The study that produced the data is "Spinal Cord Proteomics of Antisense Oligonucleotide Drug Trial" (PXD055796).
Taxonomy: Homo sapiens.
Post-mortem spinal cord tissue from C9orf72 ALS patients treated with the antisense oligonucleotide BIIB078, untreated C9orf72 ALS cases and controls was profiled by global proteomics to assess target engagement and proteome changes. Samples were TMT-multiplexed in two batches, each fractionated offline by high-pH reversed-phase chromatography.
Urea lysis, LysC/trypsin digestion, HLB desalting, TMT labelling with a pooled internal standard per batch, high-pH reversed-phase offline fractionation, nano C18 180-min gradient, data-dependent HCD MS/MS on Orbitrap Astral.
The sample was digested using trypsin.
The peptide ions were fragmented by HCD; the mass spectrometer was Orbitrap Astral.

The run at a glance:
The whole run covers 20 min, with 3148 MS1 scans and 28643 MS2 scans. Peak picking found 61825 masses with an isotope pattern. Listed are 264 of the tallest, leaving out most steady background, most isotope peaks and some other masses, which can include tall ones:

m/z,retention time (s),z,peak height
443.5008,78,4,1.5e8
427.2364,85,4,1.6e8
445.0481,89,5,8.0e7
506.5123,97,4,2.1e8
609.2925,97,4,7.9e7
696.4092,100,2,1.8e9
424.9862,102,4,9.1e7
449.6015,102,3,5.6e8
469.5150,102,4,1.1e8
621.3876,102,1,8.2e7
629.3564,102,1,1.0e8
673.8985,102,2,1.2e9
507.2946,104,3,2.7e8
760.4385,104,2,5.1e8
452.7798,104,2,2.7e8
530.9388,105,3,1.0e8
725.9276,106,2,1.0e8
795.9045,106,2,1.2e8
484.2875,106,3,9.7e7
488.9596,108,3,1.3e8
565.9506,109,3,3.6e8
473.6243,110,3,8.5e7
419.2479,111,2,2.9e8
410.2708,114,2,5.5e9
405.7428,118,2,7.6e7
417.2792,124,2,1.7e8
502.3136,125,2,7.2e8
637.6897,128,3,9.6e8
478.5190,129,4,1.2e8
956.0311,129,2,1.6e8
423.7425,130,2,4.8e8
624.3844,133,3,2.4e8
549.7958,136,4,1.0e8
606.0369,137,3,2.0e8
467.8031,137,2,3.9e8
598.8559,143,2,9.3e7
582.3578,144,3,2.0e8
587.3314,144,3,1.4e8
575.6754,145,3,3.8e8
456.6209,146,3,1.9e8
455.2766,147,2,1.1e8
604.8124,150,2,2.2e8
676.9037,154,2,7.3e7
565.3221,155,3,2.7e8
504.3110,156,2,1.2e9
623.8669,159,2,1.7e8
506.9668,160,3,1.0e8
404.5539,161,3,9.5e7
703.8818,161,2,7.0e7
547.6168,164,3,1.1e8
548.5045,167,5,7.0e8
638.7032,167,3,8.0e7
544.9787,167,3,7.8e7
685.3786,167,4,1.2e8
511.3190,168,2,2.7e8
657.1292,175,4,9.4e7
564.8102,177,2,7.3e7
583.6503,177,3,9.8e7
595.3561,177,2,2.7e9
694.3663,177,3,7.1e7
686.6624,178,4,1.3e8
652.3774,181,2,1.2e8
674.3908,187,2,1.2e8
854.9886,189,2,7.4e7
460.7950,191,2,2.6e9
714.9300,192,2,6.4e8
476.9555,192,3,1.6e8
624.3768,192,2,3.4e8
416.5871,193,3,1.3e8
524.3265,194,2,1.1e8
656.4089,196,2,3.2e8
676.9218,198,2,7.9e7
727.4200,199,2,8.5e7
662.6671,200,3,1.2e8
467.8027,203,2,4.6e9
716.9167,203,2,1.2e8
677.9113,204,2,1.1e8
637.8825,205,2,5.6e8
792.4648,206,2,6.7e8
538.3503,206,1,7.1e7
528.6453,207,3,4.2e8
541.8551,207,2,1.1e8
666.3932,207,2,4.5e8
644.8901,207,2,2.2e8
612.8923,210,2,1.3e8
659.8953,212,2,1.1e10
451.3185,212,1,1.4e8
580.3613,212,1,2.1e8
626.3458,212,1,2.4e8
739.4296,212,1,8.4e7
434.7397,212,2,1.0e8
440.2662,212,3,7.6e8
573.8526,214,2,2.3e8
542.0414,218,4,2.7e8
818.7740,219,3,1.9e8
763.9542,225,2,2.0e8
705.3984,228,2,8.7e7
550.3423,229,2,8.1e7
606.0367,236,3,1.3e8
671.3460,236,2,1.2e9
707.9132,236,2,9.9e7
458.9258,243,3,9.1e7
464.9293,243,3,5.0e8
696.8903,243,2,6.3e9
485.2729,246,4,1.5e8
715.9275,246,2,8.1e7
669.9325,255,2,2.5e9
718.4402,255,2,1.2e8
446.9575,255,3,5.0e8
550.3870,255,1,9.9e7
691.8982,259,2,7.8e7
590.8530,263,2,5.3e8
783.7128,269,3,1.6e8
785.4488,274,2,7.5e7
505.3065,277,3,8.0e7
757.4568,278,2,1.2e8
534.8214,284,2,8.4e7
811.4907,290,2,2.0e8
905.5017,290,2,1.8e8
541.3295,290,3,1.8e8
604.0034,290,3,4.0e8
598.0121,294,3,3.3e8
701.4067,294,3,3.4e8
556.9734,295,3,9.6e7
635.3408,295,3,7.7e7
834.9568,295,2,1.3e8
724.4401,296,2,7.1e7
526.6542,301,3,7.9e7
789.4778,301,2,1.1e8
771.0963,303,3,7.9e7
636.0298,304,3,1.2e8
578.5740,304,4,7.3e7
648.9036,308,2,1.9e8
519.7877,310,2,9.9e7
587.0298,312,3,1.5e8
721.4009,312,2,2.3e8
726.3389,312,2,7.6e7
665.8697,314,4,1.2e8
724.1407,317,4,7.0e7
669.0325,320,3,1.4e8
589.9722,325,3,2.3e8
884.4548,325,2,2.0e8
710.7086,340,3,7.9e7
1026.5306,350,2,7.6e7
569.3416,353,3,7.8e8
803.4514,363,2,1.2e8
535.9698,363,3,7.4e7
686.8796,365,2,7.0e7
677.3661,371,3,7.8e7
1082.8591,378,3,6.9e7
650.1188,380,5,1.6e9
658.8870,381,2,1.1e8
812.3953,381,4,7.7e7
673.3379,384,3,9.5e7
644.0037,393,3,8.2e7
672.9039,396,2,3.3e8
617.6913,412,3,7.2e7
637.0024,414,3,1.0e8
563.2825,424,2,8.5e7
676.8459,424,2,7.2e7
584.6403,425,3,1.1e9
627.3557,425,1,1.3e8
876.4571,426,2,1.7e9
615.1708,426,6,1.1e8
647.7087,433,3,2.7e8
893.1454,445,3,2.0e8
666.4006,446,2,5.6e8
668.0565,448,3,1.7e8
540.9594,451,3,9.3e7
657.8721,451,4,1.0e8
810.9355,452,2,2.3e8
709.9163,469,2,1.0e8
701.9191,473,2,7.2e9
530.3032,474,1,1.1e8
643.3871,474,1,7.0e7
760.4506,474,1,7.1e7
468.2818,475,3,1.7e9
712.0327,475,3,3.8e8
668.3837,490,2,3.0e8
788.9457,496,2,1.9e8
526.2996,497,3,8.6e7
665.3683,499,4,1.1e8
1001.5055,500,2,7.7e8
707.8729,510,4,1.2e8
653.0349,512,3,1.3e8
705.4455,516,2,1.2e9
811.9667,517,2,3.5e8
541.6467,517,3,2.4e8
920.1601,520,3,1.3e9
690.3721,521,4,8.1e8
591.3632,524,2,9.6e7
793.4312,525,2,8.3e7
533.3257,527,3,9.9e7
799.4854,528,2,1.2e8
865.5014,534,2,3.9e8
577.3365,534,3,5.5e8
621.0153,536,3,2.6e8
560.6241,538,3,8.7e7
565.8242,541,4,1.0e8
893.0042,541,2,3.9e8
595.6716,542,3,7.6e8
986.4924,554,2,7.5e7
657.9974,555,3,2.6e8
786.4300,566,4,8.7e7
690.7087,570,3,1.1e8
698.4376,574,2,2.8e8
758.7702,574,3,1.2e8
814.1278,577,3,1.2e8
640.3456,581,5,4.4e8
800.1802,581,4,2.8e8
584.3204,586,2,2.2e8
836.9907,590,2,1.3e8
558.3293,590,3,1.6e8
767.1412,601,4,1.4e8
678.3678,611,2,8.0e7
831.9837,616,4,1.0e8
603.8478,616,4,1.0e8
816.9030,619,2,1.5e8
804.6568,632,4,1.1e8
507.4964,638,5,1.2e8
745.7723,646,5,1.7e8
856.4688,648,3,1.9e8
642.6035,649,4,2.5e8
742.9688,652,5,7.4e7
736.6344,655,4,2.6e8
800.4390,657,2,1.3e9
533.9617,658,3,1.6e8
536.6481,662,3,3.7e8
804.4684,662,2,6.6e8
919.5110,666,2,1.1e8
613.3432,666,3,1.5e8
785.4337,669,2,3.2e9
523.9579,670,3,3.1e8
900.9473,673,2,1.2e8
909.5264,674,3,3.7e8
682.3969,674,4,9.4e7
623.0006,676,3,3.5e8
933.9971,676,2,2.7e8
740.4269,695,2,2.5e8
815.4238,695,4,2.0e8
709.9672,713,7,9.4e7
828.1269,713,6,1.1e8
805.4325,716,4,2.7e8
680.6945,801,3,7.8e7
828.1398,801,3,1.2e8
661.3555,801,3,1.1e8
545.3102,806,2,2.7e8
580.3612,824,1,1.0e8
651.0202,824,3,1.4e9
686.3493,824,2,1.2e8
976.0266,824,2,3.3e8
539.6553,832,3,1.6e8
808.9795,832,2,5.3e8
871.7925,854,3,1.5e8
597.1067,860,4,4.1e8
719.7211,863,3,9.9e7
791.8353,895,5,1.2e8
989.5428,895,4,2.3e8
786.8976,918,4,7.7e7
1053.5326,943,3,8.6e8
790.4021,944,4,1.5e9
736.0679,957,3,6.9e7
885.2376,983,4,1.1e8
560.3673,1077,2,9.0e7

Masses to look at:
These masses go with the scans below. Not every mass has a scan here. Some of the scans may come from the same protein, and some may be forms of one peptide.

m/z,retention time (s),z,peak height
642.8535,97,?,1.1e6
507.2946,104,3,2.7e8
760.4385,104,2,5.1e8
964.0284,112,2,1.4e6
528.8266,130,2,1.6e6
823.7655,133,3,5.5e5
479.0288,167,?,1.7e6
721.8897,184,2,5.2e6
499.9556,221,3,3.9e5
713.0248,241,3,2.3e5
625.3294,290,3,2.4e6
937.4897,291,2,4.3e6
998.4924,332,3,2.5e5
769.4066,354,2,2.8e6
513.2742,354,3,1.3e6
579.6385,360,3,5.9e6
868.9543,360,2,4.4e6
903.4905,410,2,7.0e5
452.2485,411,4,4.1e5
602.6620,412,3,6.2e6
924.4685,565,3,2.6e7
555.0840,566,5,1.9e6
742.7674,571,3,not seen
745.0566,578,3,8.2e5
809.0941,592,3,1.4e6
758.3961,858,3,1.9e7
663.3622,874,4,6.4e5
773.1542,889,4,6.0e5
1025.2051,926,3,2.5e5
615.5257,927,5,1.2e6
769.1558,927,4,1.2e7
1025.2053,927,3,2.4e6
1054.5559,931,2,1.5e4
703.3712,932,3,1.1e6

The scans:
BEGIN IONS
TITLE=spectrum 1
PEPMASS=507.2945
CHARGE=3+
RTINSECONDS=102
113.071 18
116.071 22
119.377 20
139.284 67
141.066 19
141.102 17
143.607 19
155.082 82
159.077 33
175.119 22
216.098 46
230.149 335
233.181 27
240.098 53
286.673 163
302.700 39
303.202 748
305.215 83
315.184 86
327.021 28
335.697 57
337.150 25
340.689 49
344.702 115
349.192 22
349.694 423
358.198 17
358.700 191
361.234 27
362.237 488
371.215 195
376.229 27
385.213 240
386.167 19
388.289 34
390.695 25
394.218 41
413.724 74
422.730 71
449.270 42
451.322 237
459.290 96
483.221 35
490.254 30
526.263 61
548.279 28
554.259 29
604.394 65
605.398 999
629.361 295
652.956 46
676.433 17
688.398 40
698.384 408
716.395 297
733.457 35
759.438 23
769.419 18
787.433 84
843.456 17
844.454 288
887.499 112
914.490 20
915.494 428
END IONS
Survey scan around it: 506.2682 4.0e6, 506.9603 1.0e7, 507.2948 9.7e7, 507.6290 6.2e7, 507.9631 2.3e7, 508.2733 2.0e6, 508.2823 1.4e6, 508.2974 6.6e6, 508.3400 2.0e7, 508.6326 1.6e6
Fragment assignments:
| m/z | ion |
|---|---|
| 451.32 | y1 |
| 605.40 | y3 |
| 303.20 | y3^2 |
| 676.43 | y4 |
| 733.46 | y5 |
| 362.24 | b1 |
| 459.29 | b2 |
| 629.36 | b4 |
| 716.40 | b5 |
| 787.43 | b6 |
| 844.45 | b7 |
| 915.49 | b8 |
| 698.38 | b5-18 |
| 769.42 | b6-18 |
| 688.40 | a5 |
| 759.44 | a6 |
| 887.50 | a8 |
| 141.07 | int(SA-18) |
| 155.08 | int(PG) |
| 159.08 | int(SA) |
| 216.10 | int(GSA) |
| 386.17 | int(P(+15.99)GSAG) |
| 483.22 | int(PP(+15.99)GSAG) |
| 305.22 | intact tag |
First choice: (+304.21)-GPP(+15.99)GSAGAPGK(+304.21)
Match probability: 0.75
Competing matches: another sequence or form (confidence 0.25)
Protein: Collagen alpha-1(I) chain (COL1A1, P02452), if the peptide is right

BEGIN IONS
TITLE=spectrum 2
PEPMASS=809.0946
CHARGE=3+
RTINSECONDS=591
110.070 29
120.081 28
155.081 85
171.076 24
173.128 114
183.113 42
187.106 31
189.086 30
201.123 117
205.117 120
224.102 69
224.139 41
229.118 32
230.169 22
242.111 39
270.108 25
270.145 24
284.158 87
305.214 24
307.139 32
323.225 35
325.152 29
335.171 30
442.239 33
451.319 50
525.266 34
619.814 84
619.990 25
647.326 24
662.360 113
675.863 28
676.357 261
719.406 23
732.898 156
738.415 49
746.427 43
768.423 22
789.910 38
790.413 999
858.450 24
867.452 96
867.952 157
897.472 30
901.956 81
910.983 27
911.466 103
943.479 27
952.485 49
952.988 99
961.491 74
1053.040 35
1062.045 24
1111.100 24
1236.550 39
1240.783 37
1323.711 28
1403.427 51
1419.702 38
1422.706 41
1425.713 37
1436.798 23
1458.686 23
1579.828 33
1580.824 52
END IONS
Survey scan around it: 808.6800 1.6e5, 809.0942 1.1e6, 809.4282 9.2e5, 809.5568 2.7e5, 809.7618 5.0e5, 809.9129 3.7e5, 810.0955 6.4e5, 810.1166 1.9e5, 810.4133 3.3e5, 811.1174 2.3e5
Fragment assignments:
| m/z | ion |
|---|---|
| 205.12 | y2 |
| 961.49 | y10 |
| 442.24 | b4^2 |
| 619.81 | b8^2 |
| 676.36 | b9^2 |
| 732.90 | b10^2 |
| 1579.83 | b11 |
| 790.41 | b11^2 |
| 867.45 | b13^2 |
| 1111.10 | b18^2 |
| 187.11 | y2-18 |
| 943.48 | y10-18 |
| 858.45 | b13-18^2 |
| 901.96 | b14-18^2 |
| 952.49 | b15-18^2 |
| 952.99 | b15-17^2 |
| 1053.04 | b17-17^2 |
| 155.08 | int(PG) |
| 171.08 | int(ST-18) |
| 173.13 | int(TV-28) |
| 183.11 | int(TV-18) |
| 189.09 | int(ST) |
| 201.12 | int(TV) |
| 224.10 | int(PGS-18) |
| 229.12 | int(ID) |
| 242.11 | int(PGS) |
| 270.11 | int(DPG) |
| 305.21 | intact tag |
| 867.95 | b13^2 iso1 |
| 1580.82 | b11 iso1 |
First choice: (+304.21)-YC(+57.02)VRPNSGIIDPGSTVTVSV
Match probability: 0.90
Protein: Vesicle-associated membrane protein-associated protein A (VAPA, Q9P0L0)

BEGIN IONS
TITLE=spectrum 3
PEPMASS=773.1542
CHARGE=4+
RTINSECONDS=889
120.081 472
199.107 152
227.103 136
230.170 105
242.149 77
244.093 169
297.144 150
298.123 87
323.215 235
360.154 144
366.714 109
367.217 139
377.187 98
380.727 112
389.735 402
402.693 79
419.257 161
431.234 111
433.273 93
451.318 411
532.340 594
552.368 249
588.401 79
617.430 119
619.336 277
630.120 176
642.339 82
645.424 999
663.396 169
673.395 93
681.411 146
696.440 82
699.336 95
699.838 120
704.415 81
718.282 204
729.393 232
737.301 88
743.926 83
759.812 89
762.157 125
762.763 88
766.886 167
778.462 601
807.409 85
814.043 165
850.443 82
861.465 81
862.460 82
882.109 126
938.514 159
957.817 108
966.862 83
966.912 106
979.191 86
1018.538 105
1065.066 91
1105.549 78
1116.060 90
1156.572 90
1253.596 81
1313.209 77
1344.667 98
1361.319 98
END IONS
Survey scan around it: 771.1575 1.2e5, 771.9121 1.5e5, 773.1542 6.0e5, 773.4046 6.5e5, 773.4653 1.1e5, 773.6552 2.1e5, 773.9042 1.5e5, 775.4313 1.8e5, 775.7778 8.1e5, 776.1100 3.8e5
Fragment assignments:
| m/z | ion |
|---|---|
| 451.32 | y1 |
| 552.37 | y2 |
| 681.41 | y3 |
| 778.46 | y4 |
| 389.74 | y4^2 |
| 419.26 | b1 |
| 532.34 | b2 |
| 645.42 | b3 |
| 663.40 | y3-18 |
| 380.73 | y4-18^2 |
| 617.43 | a3 |
| 199.11 | int(PE-28) |
| 227.10 | int(PE) |
| 244.09 | int(DQ) |
| 360.15 | int(PFD) |
| 120.08 | imm. F |
First choice: (+304.21)-NLIPFDQM(+15.99)TIEDLNEAFPETK(+304.21)
Match probability: 0.90
Protein: ATP synthase peripheral stalk subunit d, mitochondrial (ATP5PD, O75947)

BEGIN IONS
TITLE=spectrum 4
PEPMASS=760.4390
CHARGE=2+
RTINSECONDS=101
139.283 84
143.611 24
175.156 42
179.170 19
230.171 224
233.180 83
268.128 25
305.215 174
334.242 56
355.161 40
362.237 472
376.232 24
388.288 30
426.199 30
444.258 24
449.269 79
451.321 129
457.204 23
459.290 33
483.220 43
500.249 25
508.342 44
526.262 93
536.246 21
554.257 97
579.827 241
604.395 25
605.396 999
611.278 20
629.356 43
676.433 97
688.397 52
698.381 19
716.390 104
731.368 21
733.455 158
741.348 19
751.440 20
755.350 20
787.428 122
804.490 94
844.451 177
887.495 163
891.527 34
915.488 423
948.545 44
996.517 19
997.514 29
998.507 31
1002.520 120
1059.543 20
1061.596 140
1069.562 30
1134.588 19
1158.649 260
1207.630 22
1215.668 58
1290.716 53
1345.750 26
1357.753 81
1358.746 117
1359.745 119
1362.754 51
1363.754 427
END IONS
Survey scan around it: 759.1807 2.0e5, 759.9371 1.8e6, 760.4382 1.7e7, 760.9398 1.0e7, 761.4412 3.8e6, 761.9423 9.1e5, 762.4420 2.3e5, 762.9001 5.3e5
Fragment assignments:
| m/z | ion |
|---|---|
| 451.32 | y1 |
| 508.34 | y2 |
| 605.40 | y3 |
| 676.43 | y4 |
| 733.46 | y5 |
| 804.49 | y6 |
| 891.53 | y7 |
| 948.55 | y8 |
| 1061.60 | y9 |
| 1158.65 | y10 |
| 579.83 | y10^2 |
| 362.24 | b1 |
| 459.29 | b2 |
| 629.36 | b4 |
| 716.39 | b5 |
| 787.43 | b6 |
| 844.45 | b7 |
| 915.49 | b8 |
| 1069.56 | b10 |
| 698.38 | b5-18 |
| 334.24 | a1 |
| 688.40 | a5 |
| 887.50 | a8 |
| 751.44 | parent-18^2 |
| 268.13 | int(PP(+15.99)G) |
| 355.16 | int(PP(+15.99)GS) |
| 426.20 | int(PP(+15.99)GSA) |
| 457.20 | int(P(+15.99)GSAGA) |
| 483.22 | int(PP(+15.99)GSAG) |
| 305.22 | intact tag |
First choice: (+304.21)-GPP(+15.99)GSAGAPGK(+304.21)
Match probability: 0.90
Protein: Collagen alpha-1(I) chain (COL1A1, P02452)

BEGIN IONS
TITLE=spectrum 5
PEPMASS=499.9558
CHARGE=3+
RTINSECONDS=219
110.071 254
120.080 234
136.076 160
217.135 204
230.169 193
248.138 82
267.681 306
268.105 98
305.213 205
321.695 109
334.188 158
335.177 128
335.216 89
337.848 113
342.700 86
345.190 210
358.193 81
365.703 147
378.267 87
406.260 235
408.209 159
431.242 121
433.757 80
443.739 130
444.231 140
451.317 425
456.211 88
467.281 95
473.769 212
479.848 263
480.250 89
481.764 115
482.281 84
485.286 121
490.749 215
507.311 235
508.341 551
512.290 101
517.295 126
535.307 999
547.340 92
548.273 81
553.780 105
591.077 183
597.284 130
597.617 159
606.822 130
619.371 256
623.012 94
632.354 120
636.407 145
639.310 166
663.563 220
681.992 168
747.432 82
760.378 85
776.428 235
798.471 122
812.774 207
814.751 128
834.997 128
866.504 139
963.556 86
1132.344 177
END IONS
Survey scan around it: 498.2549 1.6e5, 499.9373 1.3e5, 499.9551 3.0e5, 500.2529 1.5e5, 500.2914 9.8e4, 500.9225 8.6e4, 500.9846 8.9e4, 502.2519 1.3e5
Fragment assignments:
| m/z | ion |
|---|---|
| 451.32 | y1 |
| 508.34 | y2 |
| 636.41 | y3 |
| 866.50 | y5 |
| 433.76 | y5^2 |
| 963.56 | y6 |
| 482.28 | y6^2 |
| 406.26 | b1 |
| 535.31 | b2 |
| 632.35 | b3 |
| 619.37 | y3-17 |
| 473.77 | y6-17^2 |
| 517.30 | b2-18 |
| 378.27 | a1 |
| 507.31 | a2 |
| 120.08 | imm. F |
| 305.21 | intact tag |
First choice: (+304.21)-TEPFT(-18.01)QGK(+304.21)
Match probability: 0.90
Protein: A-kinase anchor protein 12 (AKAP12, Q02952)

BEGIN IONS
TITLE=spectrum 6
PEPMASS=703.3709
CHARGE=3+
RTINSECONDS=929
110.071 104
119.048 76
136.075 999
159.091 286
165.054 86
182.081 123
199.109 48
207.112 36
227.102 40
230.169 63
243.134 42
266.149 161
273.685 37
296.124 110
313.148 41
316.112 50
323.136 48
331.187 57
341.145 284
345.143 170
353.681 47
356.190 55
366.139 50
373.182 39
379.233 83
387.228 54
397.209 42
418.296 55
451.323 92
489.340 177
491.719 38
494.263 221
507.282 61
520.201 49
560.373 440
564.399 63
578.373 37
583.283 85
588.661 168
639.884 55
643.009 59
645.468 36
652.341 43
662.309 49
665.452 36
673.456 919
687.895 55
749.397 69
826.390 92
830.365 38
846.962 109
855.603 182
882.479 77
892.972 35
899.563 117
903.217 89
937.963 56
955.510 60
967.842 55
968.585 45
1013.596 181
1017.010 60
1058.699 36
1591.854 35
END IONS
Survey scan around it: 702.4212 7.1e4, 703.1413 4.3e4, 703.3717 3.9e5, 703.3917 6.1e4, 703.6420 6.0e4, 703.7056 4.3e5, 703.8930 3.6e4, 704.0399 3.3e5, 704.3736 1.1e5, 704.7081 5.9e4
Fragment assignments:
| m/z | ion |
|---|---|
| 182.08 | y1 |
| 345.14 | y2 |
| 830.37 | y6 |
| 418.30 | b1 |
| 489.34 | b2 |
| 560.37 | b3 |
| 673.46 | b4 |
| 899.56 | b6 |
| 1013.60 | b7 |
| 199.11 | int(PE-28) |
| 227.10 | int(PE) |
| 266.15 | int(PPA) |
| 323.14 | int(PEN-18) |
| 341.15 | int(PEN) |
| 379.23 | int(PPAI) |
| 397.21 | int(PAID) |
| 494.26 | int(PPAID) |
| 583.28 | int(PAIDW) |
| 136.08 | imm. Y |
| 159.09 | imm. W |
First choice: (+304.21)-LAALPENPPAIDWAYY
Match probability: 0.99
Protein: ATP synthase peripheral stalk subunit d, mitochondrial (ATP5PD, O75947)

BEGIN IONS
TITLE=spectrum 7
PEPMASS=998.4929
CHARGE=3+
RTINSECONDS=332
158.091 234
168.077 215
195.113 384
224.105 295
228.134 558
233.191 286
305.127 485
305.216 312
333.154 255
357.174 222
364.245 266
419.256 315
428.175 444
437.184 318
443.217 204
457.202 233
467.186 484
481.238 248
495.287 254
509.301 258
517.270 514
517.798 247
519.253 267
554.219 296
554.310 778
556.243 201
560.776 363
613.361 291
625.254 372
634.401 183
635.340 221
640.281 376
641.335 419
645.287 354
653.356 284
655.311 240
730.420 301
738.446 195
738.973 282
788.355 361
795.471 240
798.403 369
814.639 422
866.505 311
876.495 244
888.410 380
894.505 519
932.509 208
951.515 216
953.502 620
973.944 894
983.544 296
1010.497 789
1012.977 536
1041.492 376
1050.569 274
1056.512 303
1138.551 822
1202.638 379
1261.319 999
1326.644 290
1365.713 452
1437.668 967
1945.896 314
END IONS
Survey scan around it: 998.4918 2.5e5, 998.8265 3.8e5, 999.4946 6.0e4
Fragment assignments:
| m/z | ion |
|---|---|
| 554.31 | y6 |
| 641.34 | y7 |
| 1010.50 | y12 |
| 1138.55 | y13 |
| 1437.67 | y16 |
| 1945.90 | y22 |
| 509.30 | b2 |
| 653.36 | b4 |
| 894.51 | b6 |
| 951.52 | b7 |
| 1202.64 | b10 |
| 158.09 | y1-17 |
| 560.78 | y13-18^2 |
| 1012.98 | y23-18^2 |
| 1041.49 | y24-18^2 |
| 635.34 | b4-18 |
| 876.50 | b6-18 |
| 866.51 | a6 |
| 428.18 | int(P(+15.99)GEQ) |
| 457.20 | int(PSGASG) |
| 519.25 | int(PPGPP(+15.99)G) |
| 305.22 | intact tag |
First choice: (+304.21)-GFSGLQGPPGPP(+15.99)GSP(+15.99)GEQGPSGASGPAGPR
Match probability: 0.35
Competing matches: another sequence or form (confidence 0.65)
Protein: Collagen alpha-1(I) chain (COL1A1, P02452), if the peptide is right

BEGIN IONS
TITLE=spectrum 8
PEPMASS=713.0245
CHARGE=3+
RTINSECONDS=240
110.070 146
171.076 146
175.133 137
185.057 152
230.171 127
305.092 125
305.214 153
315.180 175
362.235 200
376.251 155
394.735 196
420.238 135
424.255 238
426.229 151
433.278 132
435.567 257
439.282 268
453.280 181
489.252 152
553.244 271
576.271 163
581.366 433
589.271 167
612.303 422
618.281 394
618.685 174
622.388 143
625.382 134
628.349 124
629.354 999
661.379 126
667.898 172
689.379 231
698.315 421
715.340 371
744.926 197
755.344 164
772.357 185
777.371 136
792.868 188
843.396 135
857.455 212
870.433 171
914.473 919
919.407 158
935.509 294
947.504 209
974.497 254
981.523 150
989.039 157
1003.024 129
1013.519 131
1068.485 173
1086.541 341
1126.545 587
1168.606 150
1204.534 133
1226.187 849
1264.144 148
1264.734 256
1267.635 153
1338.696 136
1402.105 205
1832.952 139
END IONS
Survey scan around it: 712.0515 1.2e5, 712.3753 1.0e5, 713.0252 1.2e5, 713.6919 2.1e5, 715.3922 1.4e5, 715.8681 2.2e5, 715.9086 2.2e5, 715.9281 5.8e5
Fragment assignments:
| m/z | ion |
|---|---|
| 618.28 | y6 |
| 715.34 | y7 |
| 772.36 | y8 |
| 843.40 | y9 |
| 1126.55 | y12 |
| 612.30 | y13^2 |
| 362.24 | b1 |
| 629.35 | b4 |
| 857.46 | b6 |
| 914.47 | b7 |
| 698.32 | y7-17 |
| 553.24 | int(PP(+15.99)GPMG) |
| 305.21 | intact tag |
First choice: (+304.21)-GPP(+15.99)GPMGPP(+15.99)GLAGPP(+15.99)GESGR
Match probability: 0.70
Competing matches: another sequence or form (confidence 0.30)
Protein: Collagen alpha-1(I) chain (COL1A1, P02452), if the peptide is right

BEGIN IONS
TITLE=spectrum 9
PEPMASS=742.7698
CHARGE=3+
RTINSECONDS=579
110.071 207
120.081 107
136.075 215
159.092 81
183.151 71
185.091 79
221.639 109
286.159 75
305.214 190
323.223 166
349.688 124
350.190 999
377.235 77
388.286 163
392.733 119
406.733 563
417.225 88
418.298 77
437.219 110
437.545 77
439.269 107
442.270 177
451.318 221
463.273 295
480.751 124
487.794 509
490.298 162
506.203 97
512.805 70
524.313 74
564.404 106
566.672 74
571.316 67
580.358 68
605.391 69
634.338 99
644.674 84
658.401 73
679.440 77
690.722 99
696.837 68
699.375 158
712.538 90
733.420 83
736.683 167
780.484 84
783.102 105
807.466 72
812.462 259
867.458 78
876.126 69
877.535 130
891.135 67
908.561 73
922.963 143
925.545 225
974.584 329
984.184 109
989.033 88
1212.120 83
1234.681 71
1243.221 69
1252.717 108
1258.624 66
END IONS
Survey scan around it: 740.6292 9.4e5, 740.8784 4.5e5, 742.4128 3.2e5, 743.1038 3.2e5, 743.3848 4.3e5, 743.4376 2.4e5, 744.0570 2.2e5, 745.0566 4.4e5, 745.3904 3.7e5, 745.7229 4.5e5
Fragment assignments:
| m/z | ion |
|---|---|
| 451.32 | y1 |
| 564.40 | y2 |
| 679.44 | y3 |
| 780.48 | y4 |
| 877.54 | y5 |
| 439.27 | y5^2 |
| 974.58 | y6 |
| 487.79 | y6^2 |
| 442.27 | b1 |
| 221.64 | b1^2 |
| 571.32 | b2 |
| 286.16 | b2^2 |
| 699.38 | b3 |
| 350.19 | b3^2 |
| 812.46 | b4 |
| 406.73 | b4^2 |
| 925.55 | b5 |
| 463.27 | b5^2 |
| 512.81 | b6^2 |
| 1252.72 | b8 |
| 110.07 | imm. H |
| 305.21 | intact tag |
First choice: (+304.21)-HEQILVLDPPTDLK(+304.21)
Match probability: 0.99
Protein: Vesicle-associated membrane protein-associated protein A (VAPA, Q9P0L0)

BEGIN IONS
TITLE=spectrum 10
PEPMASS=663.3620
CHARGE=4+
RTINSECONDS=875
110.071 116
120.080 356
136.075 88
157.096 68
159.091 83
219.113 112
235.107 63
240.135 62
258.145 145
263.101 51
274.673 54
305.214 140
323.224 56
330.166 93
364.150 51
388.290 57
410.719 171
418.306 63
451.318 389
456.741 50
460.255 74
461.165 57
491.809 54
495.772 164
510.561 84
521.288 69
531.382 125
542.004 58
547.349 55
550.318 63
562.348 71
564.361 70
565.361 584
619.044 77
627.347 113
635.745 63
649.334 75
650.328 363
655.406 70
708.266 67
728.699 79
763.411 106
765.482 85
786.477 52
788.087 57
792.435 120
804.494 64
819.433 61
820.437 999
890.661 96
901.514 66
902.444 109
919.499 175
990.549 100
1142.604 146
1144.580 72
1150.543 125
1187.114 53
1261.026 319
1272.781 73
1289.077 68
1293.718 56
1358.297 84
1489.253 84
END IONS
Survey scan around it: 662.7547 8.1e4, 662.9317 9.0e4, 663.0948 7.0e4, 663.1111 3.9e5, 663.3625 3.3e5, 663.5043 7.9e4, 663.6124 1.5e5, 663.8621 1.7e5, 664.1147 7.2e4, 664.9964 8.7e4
Fragment assignments:
| m/z | ion |
|---|---|
| 451.32 | y1 |
| 565.36 | y2 |
| 765.48 | y4 |
| 1142.60 | y7 |
| 521.29 | b2 |
| 650.33 | b3 |
| 763.41 | b4 |
| 820.44 | b5 |
| 919.50 | b6 |
| 990.55 | b7 |
| 1293.72 | b10 |
| 547.35 | y2-18 |
| 274.67 | y2-17^2 |
| 157.10 | int(GV) |
| 219.11 | int(AF) |
| 235.11 | int(DF-28) |
| 240.14 | int(GVT-18) |
| 258.15 | int(GVT) |
| 263.10 | int(DF) |
| 330.17 | int(TID) |
| 364.15 | int(FDT) |
| 120.08 | imm. F |
| 305.21 | intact tag |
First choice: (+304.21)-TDEIGVAFGVTIDFDTVNK(+304.21) with an M+1 precursor
Match probability: 0.99
Protein: Glycine--tRNA ligase (GARS1, P41250)

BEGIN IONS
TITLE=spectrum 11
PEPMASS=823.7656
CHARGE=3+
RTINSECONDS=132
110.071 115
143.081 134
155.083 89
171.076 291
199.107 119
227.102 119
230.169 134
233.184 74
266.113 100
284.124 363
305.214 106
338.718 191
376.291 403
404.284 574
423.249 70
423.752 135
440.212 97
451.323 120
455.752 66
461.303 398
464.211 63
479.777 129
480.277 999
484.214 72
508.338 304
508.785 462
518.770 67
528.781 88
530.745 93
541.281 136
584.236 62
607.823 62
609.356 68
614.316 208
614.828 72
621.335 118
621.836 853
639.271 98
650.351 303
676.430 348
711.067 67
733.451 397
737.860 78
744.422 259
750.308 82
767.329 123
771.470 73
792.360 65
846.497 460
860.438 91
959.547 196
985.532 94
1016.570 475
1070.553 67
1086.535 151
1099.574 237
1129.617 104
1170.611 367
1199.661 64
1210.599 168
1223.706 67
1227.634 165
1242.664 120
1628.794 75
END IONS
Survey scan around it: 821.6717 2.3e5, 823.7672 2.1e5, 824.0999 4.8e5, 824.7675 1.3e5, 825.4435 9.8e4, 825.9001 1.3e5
Fragment assignments:
| m/z | ion |
|---|---|
| 451.32 | y1 |
| 508.34 | y2 |
| 676.43 | y4 |
| 338.72 | y4^2 |
| 733.45 | y5 |
| 846.50 | y6 |
| 423.75 | y6^2 |
| 959.55 | y7 |
| 480.28 | y7^2 |
| 1016.57 | y8 |
| 508.79 | y8^2 |
| 1129.62 | y9 |
| 1242.66 | y10 |
| 621.84 | y10^2 |
| 650.35 | y11^2 |
| 1628.79 | y15 |
| 404.28 | b1 |
| 461.30 | b2 |
| 744.42 | b5 |
| 985.53 | b8 |
| 1099.57 | b9 |
| 1170.61 | b10 |
| 1227.63 | b11 |
| 1210.60 | b11-17 |
| 376.29 | a1 |
| 143.08 | int(GP(+15.99)-28) |
| 171.08 | int(GP(+15.99)) |
| 199.11 | int(P(+15.99)P(+15.99)-28) |
| 227.10 | int(P(+15.99)P(+15.99)) |
| 284.12 | int(GP(+15.99)P(+15.99)) |
| 484.21 | int(PSGNAG) |
| 305.21 | intact tag |
First choice: (+304.21)-VGP(+15.99)P(+15.99)GPSGNAGP(+15.99)P(+15.99)GP(+15.99)P(+15.99)GPAGK(+304.21)
Match probability: 0.70
Competing matches: another sequence or form (confidence 0.30)
Protein: Collagen alpha-1(I) chain (COL1A1, P02452), if the peptide is right

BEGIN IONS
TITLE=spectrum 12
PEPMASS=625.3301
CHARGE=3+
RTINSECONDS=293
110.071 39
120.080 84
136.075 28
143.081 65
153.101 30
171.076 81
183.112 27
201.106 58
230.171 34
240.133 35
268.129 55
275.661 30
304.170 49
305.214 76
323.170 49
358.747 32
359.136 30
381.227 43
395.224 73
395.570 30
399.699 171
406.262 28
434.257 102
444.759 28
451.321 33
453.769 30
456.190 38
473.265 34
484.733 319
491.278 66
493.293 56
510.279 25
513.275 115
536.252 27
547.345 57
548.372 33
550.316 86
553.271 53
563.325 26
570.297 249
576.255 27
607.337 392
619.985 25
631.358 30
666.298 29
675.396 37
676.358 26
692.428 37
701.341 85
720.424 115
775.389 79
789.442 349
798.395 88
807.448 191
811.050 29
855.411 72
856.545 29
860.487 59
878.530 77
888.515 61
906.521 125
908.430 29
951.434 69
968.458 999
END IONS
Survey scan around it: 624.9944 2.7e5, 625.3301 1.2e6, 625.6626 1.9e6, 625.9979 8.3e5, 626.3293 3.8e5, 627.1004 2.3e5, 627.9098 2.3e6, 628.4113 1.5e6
Fragment assignments:
| m/z | ion |
|---|---|
| 513.28 | y5 |
| 570.30 | y6 |
| 701.34 | y7 |
| 798.40 | y8 |
| 399.70 | y8^2 |
| 855.41 | y9 |
| 968.46 | y10 |
| 484.73 | y10^2 |
| 493.29 | b2 |
| 550.32 | b3 |
| 607.34 | b4 |
| 720.42 | b5 |
| 807.45 | b6 |
| 906.52 | b7 |
| 553.27 | y6-17 |
| 951.43 | y10-17 |
| 789.44 | b6-18 |
| 888.52 | b7-18 |
| 692.43 | a5 |
| 878.53 | a7 |
| 143.08 | int(P(+15.99)G-28) |
| 171.08 | int(P(+15.99)G) |
| 268.13 | int(P(+15.99)GP) |
| 456.19 | int(P(+15.99)GPMG) |
| 305.21 | intact tag |
First choice: (+304.21)-STGGISVP(+15.99)GPMGPSGPR
Match probability: 0.99
Protein: Collagen alpha-1(I) chain (COL1A1, P02452)

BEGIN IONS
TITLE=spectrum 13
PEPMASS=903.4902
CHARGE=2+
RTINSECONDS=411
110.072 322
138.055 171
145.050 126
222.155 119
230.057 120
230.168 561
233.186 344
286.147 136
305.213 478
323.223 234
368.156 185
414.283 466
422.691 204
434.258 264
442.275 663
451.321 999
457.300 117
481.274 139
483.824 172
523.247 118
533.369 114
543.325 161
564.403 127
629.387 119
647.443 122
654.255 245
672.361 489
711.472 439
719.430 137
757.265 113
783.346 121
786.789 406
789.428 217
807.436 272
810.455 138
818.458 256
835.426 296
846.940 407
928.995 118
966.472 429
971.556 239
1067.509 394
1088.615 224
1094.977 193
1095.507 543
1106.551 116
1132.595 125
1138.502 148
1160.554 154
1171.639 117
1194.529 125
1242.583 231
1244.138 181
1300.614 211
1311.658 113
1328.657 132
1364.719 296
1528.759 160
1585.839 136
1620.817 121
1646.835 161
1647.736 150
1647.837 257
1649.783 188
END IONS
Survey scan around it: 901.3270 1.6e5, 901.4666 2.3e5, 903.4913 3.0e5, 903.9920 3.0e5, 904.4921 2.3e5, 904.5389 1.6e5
Fragment assignments:
| m/z | ion |
|---|---|
| 451.32 | y1 |
| 564.40 | y2 |
| 711.47 | y3 |
| 971.56 | y5 |
| 1364.72 | y8 |
| 442.28 | b1 |
| 543.33 | b2 |
| 672.36 | b3 |
| 835.43 | b4 |
| 966.47 | b5 |
| 1095.51 | b6 |
| 1242.58 | b7 |
| 414.28 | a1 |
| 807.44 | a4 |
| 110.07 | imm. H |
| 305.21 | intact tag |
First choice: (+304.21)-HTEYMEFLK(+304.21)
Match probability: 0.99
Protein: cGMP-dependent protein kinase 1 (PRKG1, Q13976)

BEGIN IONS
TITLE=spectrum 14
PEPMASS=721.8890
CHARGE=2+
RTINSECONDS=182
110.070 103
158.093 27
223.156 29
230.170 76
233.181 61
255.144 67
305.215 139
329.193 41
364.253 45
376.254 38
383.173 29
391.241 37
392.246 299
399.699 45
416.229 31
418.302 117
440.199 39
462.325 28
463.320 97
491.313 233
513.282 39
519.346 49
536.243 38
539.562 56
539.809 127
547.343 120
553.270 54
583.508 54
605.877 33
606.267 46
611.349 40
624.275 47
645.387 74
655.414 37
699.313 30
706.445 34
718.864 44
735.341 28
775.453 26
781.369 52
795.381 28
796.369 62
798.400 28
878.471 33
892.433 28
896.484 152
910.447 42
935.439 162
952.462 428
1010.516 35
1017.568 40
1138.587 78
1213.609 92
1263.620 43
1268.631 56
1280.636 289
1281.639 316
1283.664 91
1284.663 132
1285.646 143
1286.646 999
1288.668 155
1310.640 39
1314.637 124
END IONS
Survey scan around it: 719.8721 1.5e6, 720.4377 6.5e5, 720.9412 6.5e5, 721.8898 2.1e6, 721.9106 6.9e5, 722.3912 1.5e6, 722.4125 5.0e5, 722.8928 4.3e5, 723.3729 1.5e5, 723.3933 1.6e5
Compared with scan 12, the neutral mass is about 431.21 Da lighter. Recurring here: that scan's y5, y8 and y8^2.
Fragment assignments:
| m/z | ion |
|---|---|
| 329.19 | y3 |
| 416.23 | y4 |
| 513.28 | y5 |
| 798.40 | y8 |
| 399.70 | y8^2 |
| 952.46 | y10 |
| 392.25 | b1 |
| 491.31 | b2 |
| 645.39 | b4 |
| 158.09 | y1-17 |
| 255.14 | y2-17 |
| 553.27 | y6-17 |
| 781.37 | y8-17 |
| 935.44 | y10-17 |
| 364.25 | a1 |
| 463.32 | a2 |
| 383.17 | int(PGPM) |
| 440.20 | int(PGPMG) |
| 305.22 | intact tag |
First choice: (+304.21)-SVPGPMGPSGPR
Match probability: 0.99
Protein: Collagen alpha-1(I) chain (COL1A1, P02452)

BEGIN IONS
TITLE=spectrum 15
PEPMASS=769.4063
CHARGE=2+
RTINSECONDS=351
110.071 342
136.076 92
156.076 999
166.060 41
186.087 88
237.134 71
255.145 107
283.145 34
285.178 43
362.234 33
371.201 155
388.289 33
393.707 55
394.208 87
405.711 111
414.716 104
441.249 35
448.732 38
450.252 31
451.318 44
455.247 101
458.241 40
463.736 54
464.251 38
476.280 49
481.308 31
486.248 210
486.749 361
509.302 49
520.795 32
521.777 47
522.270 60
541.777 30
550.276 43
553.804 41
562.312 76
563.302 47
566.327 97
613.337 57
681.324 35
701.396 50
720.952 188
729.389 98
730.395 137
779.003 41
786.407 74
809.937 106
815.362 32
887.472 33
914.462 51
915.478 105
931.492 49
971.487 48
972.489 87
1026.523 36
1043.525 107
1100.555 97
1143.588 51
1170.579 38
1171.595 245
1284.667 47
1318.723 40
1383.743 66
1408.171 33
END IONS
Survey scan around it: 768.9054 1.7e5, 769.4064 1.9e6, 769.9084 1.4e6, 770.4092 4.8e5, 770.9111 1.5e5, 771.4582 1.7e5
Fragment assignments:
| m/z | ion |
|---|---|
| 156.08 | y1 |
| 255.15 | y2 |
| 972.49 | y10 |
| 486.75 | y10^2 |
| 362.23 | b1 |
| 509.30 | b2 |
| 566.33 | b3 |
| 729.39 | b4 |
| 786.41 | b5 |
| 914.46 | b6 |
| 971.49 | b7 |
| 1170.58 | b10 |
| 237.13 | y2-18 |
| 481.31 | a2 |
| 701.40 | a4 |
| 186.09 | int(GQ) |
| 110.07 | imm. H |
| 136.08 | imm. Y |
First choice: (+304.21)-GFGYGQGAGALVH
Match probability: 0.99
Protein: Cysteine and glycine-rich protein 2 (CSRP2, Q16527)

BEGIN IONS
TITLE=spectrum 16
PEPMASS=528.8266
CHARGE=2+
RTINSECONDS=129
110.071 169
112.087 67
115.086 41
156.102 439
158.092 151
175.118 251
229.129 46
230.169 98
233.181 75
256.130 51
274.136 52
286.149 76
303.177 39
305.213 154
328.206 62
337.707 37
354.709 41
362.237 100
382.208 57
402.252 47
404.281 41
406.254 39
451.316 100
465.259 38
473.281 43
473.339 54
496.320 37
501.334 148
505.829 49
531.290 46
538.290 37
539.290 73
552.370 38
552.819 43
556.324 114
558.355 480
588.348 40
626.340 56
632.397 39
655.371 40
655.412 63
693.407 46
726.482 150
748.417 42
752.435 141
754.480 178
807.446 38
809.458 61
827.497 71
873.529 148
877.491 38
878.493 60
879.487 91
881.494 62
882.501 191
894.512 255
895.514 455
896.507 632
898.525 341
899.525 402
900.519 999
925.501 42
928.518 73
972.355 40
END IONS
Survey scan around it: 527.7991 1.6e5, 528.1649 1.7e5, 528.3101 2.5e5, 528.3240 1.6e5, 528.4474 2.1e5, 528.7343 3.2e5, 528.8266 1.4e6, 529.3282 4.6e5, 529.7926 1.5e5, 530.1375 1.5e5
Fragment assignments:
| m/z | ion |
|---|---|
| 175.12 | y1 |
| 303.18 | y3 |
| 402.25 | y4 |
| 556.32 | y6 |
| 501.33 | b2 |
| 558.36 | b3 |
| 655.41 | b4 |
| 754.48 | b5 |
| 158.09 | y1-17 |
| 229.13 | y2-17 |
| 286.15 | y3-17 |
| 539.29 | y6-17 |
| 473.34 | a2 |
| 726.48 | a5 |
| 112.09 | imm. R-17 |
| 305.21 | intact tag |
First choice: (+304.21)-PVGPVGAR
Match probability: 0.98
Protein: Collagen alpha-1(I) chain (COL1A1, P02452)

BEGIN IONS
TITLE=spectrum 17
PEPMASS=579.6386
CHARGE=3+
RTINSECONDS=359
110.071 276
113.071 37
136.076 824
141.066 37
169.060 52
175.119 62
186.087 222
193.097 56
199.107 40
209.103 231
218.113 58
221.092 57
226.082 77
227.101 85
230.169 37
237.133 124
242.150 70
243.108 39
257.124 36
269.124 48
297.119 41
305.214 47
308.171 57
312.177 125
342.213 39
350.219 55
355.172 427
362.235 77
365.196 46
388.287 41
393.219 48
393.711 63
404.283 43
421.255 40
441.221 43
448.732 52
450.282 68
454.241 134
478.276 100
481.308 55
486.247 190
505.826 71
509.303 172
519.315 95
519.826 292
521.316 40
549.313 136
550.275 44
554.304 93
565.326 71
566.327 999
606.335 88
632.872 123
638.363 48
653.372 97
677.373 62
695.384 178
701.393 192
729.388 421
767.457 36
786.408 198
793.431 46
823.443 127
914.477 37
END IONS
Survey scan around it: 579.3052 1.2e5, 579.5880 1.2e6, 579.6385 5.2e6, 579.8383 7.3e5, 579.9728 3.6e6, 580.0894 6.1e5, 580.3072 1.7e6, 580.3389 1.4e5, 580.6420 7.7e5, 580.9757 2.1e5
Compared with scan 15, the neutral mass is about 199.10 Da heavier. Recurring here: scan 15's b1, b2, b3, b4, b5 and b6. Moved by the same mass: that scan's y1 to 355.17 (y3 here), y2 to 454.24 (y4 here).
Fragment assignments:
| m/z | ion |
|---|---|
| 218.11 | y2 |
| 355.17 | y3 |
| 454.24 | y4 |
| 638.36 | y6 |
| 695.38 | y7 |
| 823.44 | y9 |
| 362.24 | b1 |
| 509.30 | b2 |
| 566.33 | b3 |
| 729.39 | b4 |
| 786.41 | b5 |
| 914.48 | b6 |
| 481.31 | a2 |
| 701.39 | a4 |
| 186.09 | int(GQ) |
| 193.10 | int(GY-28) |
| 209.10 | int(HA) |
| 221.09 | int(GY) |
| 237.13 | int(VH) |
| 242.15 | int(GAL) |
| 243.11 | int(GQG) |
| 257.12 | int(QGA) |
| 308.17 | int(VHA) |
| 350.22 | int(LVH) |
| 421.26 | int(ALVH) |
| 110.07 | imm. H |
| 136.08 | imm. Y |
| 305.21 | intact tag |
First choice: (+304.21)-GFGYGQGAGALVHAQ
Match probability: 0.99
Protein: Cysteine and glycine-rich protein 2 (CSRP2, Q16527)

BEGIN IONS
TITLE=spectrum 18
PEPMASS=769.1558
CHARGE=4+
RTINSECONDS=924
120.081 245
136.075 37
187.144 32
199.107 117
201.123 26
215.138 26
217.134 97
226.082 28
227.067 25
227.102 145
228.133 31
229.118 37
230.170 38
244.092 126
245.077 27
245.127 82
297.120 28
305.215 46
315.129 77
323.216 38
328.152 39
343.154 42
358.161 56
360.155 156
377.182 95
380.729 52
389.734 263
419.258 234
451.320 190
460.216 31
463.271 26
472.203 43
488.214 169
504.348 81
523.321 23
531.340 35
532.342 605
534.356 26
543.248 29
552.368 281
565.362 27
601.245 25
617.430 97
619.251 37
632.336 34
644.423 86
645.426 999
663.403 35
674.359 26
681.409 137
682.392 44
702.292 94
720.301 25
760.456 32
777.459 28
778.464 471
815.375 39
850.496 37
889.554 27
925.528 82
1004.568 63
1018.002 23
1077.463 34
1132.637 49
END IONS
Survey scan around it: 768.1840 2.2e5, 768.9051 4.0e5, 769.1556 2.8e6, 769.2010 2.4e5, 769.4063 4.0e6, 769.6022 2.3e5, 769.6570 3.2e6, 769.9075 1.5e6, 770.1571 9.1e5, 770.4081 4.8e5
Against scan 3, the neutral mass is about 15.99 Da lighter. Shared peaks include that scan's b1, b2, b3, y1, y2, y3, y4 and y4^2.
Fragment assignments:
| m/z | ion |
|---|---|
| 451.32 | y1 |
| 552.37 | y2 |
| 681.41 | y3 |
| 778.46 | y4 |
| 389.73 | y4^2 |
| 925.53 | y5 |
| 463.27 | y5^2 |
| 419.26 | b1 |
| 532.34 | b2 |
| 645.43 | b3 |
| 889.55 | b5 |
| 1004.57 | b6 |
| 1132.64 | b7 |
| 534.36 | y2-18 |
| 663.40 | y3-18 |
| 760.46 | y4-18 |
| 380.73 | y4-18^2 |
| 504.35 | a2 |
| 617.43 | a3 |
| 187.14 | int(TI-28) |
| 199.11 | int(PE-28) |
| 201.12 | int(DL-28) |
| 215.14 | int(TI) |
| 217.13 | int(PF-28) |
| 227.07 | int(ED-18) |
| 227.10 | int(PE) |
| 228.13 | int(LN) |
| 229.12 | int(DL) |
| 244.09 | int(DQ) |
| 245.08 | int(ED) |
| 245.13 | int(PF) |
| 297.12 | int(NEA-18) |
| 315.13 | int(NEA) |
| 328.15 | int(PET) |
| 358.16 | int(IED) |
| 360.16 | int(PFD) |
| 472.20 | int(EDLN) |
| 488.21 | int(PFDQ) |
| 619.25 | int(PFDQM) |
| 720.30 | int(PFDQMT) |
| 120.08 | imm. F |
| 305.22 | intact tag |
First choice: (+304.21)-NLIPFDQMTIEDLNEAFPETK(+304.21)
Match probability: 0.99
Protein: ATP synthase peripheral stalk subunit d, mitochondrial (ATP5PD, O75947)

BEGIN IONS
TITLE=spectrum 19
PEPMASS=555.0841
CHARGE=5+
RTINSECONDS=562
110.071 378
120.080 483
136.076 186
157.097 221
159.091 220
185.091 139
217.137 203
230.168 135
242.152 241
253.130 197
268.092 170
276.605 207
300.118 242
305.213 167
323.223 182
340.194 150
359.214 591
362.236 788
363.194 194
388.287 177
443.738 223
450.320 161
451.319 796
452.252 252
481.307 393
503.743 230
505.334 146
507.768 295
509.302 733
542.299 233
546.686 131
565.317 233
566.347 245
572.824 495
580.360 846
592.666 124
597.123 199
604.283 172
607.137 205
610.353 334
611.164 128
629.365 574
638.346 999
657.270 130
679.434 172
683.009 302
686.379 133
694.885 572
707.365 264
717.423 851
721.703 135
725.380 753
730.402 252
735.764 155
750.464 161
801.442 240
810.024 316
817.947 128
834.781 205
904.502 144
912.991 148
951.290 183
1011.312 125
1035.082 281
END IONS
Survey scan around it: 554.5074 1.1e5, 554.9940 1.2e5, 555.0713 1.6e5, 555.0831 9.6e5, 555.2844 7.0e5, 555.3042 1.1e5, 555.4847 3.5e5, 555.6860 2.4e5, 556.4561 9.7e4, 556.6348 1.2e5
Fragment assignments:
| m/z | ion |
|---|---|
| 451.32 | y1 |
| 580.36 | y2 |
| 717.42 | y3 |
| 359.21 | y3^2 |
| 452.25 | y4^2 |
| 572.82 | y6^2 |
| 629.37 | y7^2 |
| 694.89 | y8^2 |
| 730.40 | y9^2 |
| 683.01 | y15^3 |
| 362.24 | b1 |
| 509.30 | b2 |
| 638.35 | b3 |
| 725.38 | b4 |
| 443.74 | y4-17^2 |
| 507.77 | y5-17^2 |
| 686.38 | y8-17^2 |
| 707.37 | b4-18 |
| 481.31 | a2 |
| 610.35 | a3 |
| 157.10 | int(SP-28) |
| 185.09 | int(SP) |
| 300.12 | int(PSD) |
| 110.07 | imm. H |
| 120.08 | imm. F |
| 159.09 | imm. W |
| 305.21 | intact tag |
First choice: (+304.21)-GFESPSDNSSAMLLQWHEK(+304.21)
Match probability: 0.99
Protein: Actin-related protein 2/3 complex subunit 5 (ARPC5, O15511)

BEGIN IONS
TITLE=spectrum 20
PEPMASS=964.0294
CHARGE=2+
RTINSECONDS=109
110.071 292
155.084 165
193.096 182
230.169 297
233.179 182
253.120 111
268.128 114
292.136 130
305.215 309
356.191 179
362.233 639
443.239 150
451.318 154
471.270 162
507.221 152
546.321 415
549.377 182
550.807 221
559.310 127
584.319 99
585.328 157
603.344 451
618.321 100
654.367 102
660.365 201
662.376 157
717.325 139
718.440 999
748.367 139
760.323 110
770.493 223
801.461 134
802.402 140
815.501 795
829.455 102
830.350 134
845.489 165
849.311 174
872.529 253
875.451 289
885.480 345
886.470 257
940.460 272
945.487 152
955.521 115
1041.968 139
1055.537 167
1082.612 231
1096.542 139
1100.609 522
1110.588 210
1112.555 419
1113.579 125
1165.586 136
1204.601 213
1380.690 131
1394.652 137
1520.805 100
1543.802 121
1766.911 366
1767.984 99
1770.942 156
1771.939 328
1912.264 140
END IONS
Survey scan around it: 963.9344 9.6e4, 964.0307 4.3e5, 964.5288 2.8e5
Fragment assignments:
| m/z | ion |
|---|---|
| 451.32 | y1 |
| 718.44 | y4 |
| 815.50 | y5 |
| 872.53 | y6 |
| 362.23 | b1 |
| 546.32 | b3 |
| 603.34 | b4 |
| 885.48 | b7 |
| 1055.54 | b9 |
| 1112.56 | b10 |
| 585.33 | b4-18 |
| 955.52 | parent-17^2 |
| 268.13 | int(GPP(+15.99)) |
| 305.22 | intact tag |
First choice: (+304.21)-GPSGPQGP(+15.99)GGPP(+15.99)GPK(+304.21)
Match probability: 0.70
Competing matches: (+304.21)-GPSGPQGP(+15.99)GGPPGP(+15.99)K(+304.21) (confidence 0.05); another sequence or form (confidence 0.25)
Protein: Collagen alpha-1(I) chain (COL1A1, P02452), if the peptide is right

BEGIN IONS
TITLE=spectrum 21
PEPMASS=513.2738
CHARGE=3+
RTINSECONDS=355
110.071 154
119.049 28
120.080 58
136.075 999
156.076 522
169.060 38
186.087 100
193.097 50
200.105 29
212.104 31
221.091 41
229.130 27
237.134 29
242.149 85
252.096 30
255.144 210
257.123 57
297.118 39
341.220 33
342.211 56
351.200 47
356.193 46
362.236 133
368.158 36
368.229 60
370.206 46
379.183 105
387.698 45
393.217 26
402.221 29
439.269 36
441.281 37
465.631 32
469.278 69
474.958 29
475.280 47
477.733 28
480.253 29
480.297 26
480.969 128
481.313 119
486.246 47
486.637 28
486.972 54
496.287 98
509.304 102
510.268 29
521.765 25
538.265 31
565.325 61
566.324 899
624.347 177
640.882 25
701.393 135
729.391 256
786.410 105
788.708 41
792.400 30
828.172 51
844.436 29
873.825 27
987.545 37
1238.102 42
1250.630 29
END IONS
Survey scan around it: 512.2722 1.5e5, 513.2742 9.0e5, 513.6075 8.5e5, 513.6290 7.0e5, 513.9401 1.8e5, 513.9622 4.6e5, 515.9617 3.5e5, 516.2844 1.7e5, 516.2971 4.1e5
Same neutral mass as scan 15, in a different charge state and at about the same time. Shared peaks include that scan's b1, b2, b3, b4, b5, y1 and y2.
Fragment assignments:
| m/z | ion |
|---|---|
| 156.08 | y1 |
| 255.14 | y2 |
| 368.23 | y3 |
| 439.27 | y4 |
| 496.29 | y5 |
| 624.35 | y7 |
| 362.24 | b1 |
| 509.30 | b2 |
| 566.32 | b3 |
| 729.39 | b4 |
| 786.41 | b5 |
| 237.13 | y2-18 |
| 792.40 | y9-17 |
| 481.31 | a2 |
| 701.39 | a4 |
| 186.09 | int(GQ) |
| 193.10 | int(GY-28) |
| 221.09 | int(GY) |
| 242.15 | int(GAL) |
| 257.12 | int(QGA) |
| 341.22 | int(GALV) |
| 368.16 | int(FGY) |
| 110.07 | imm. H |
| 120.08 | imm. F |
| 136.08 | imm. Y |
First choice: (+304.21)-GFGYGQGAGALVH
Match probability: 0.99
Protein: Cysteine and glycine-rich protein 2 (CSRP2, Q16527)

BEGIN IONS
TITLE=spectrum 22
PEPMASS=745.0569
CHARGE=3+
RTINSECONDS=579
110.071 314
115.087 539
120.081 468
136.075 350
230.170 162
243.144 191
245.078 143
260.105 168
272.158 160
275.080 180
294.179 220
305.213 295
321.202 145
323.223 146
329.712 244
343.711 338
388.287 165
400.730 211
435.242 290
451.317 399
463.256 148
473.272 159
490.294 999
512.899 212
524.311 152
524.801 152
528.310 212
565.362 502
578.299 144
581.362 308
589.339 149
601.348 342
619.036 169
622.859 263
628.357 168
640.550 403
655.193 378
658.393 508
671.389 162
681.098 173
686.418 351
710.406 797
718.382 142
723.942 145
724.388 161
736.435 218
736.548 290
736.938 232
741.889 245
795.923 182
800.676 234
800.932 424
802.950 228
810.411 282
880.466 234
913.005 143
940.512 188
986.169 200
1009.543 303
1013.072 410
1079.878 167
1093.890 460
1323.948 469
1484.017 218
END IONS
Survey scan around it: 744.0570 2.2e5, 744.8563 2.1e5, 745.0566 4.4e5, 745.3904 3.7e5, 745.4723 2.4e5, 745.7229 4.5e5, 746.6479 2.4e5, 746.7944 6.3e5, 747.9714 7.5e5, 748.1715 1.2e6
Fragment assignments:
| m/z | ion |
|---|---|
| 451.32 | y1 |
| 565.36 | y2 |
| 880.47 | y5 |
| 490.29 | b2 |
| 686.42 | b4 |
| 1009.54 | y6-18 |
| 473.27 | b2-17 |
| 120.08 | imm. F |
| 305.21 | intact tag |
First choice: (+304.21)-ANPVNC(+57.02)VFFDEANK(+304.21)
Match probability: 0.90
Protein: Regulator of MON1-CCZ1 complex (RMC1, Q96DM3)

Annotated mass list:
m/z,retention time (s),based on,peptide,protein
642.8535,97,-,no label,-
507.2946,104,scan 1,(+304.21)-GPP(+15.99)GSAGAPGK(+304.21) (uncertain),"COL1A1, if the peptide is right"
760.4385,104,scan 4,(+304.21)-GPP(+15.99)GSAGAPGK(+304.21),COL1A1
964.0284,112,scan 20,(+304.21)-GPSGPQGP(+15.99)GGPP(+15.99)GPK(+304.21) (uncertain),"COL1A1, if the peptide is right"
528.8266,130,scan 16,(+304.21)-PVGPVGAR,COL1A1
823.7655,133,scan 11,(+304.21)-VGP(+15.99)P(+15.99)GPSGNAGP(+15.99)P(+15.99)GP(+15.99)P(+15.99)GPAGK(+304.21) (uncertain),"COL1A1, if the peptide is right"
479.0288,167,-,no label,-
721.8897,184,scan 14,(+304.21)-SVPGPMGPSGPR,COL1A1
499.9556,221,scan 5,(+304.21)-TEPFT(-18.01)QGK(+304.21),AKAP12
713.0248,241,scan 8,(+304.21)-GPP(+15.99)GPMGPP(+15.99)GLAGPP(+15.99)GESGR (uncertain),"COL1A1, if the peptide is right"
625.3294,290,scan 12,(+304.21)-STGGISVP(+15.99)GPMGPSGPR,COL1A1
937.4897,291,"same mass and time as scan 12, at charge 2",(+304.21)-STGGISVP(+15.99)GPMGPSGPR,COL1A1
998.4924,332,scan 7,(+304.21)-GFSGLQGPPGPP(+15.99)GSP(+15.99)GEQGPSGASGPAGPR (only a guess),"COL1A1, if the peptide is right"
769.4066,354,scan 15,(+304.21)-GFGYGQGAGALVH,CSRP2
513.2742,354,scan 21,(+304.21)-GFGYGQGAGALVH,CSRP2
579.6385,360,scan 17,(+304.21)-GFGYGQGAGALVHAQ,CSRP2
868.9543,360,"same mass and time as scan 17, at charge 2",(+304.21)-GFGYGQGAGALVHAQ,CSRP2
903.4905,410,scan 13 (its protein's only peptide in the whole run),(+304.21)-HTEYMEFLK(+304.21),PRKG1 (rests on one peptide)
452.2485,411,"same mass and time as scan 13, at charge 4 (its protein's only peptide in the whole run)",(+304.21)-HTEYMEFLK(+304.21),PRKG1 (rests on one peptide)
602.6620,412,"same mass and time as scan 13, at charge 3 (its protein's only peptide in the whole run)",(+304.21)-HTEYMEFLK(+304.21),PRKG1 (rests on one peptide)
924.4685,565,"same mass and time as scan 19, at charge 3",(+304.21)-GFESPSDNSSAMLLQWHEK(+304.21),ARPC5
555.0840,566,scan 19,(+304.21)-GFESPSDNSSAMLLQWHEK(+304.21),ARPC5
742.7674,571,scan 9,(+304.21)-HEQILVLDPPTDLK(+304.21),VAPA
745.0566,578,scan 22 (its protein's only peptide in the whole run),(+304.21)-ANPVNC(+57.02)VFFDEANK(+304.21),RMC1 (rests on one peptide)
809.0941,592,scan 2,(+304.21)-YC(+57.02)VRPNSGIIDPGSTVTVSV,VAPA
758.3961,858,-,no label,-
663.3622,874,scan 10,(+304.21)-TDEIGVAFGVTIDFDTVNK(+304.21) with an M+1 precursor,GARS1
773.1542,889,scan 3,(+304.21)-NLIPFDQM(+15.99)TIEDLNEAFPETK(+304.21),ATP5PD
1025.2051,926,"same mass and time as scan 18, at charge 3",(+304.21)-NLIPFDQMTIEDLNEAFPETK(+304.21),ATP5PD
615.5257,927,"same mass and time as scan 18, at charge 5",(+304.21)-NLIPFDQMTIEDLNEAFPETK(+304.21),ATP5PD
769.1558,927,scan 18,(+304.21)-NLIPFDQMTIEDLNEAFPETK(+304.21),ATP5PD
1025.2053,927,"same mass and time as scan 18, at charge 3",(+304.21)-NLIPFDQMTIEDLNEAFPETK(+304.21),ATP5PD
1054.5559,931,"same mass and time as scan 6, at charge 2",(+304.21)-LAALPENPPAIDWAYY,ATP5PD
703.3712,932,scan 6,(+304.21)-LAALPENPPAIDWAYY,ATP5PD

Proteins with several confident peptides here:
- Scans 2 and 9: 2 peptides of Vesicle-associated membrane protein-associated protein A (VAPA, Q9P0L0). These scans cover residues 11-24 and 59-78 of its 249 residues.
- Scans 3, 6 and 18: 2 peptides of ATP synthase peripheral stalk subunit d, mitochondrial (ATP5PD, O75947). These scans cover residues 42-57 and 124-144 of its 161 residues.
- Scans 4, 12, 14 and 16: 4 peptides of Collagen alpha-1(I) chain (COL1A1, P02452). These scans cover residues 171-187, 1077-1084 and 1142-1152 of its 1464 residues. Scans 1, 7, 8, 11 and 20 may belong here too.
- Scans 15, 17 and 21: 2 peptides of Cysteine and glycine-rich protein 2 (CSRP2, Q16527). These scans cover residues 179-193 of its 193 residues.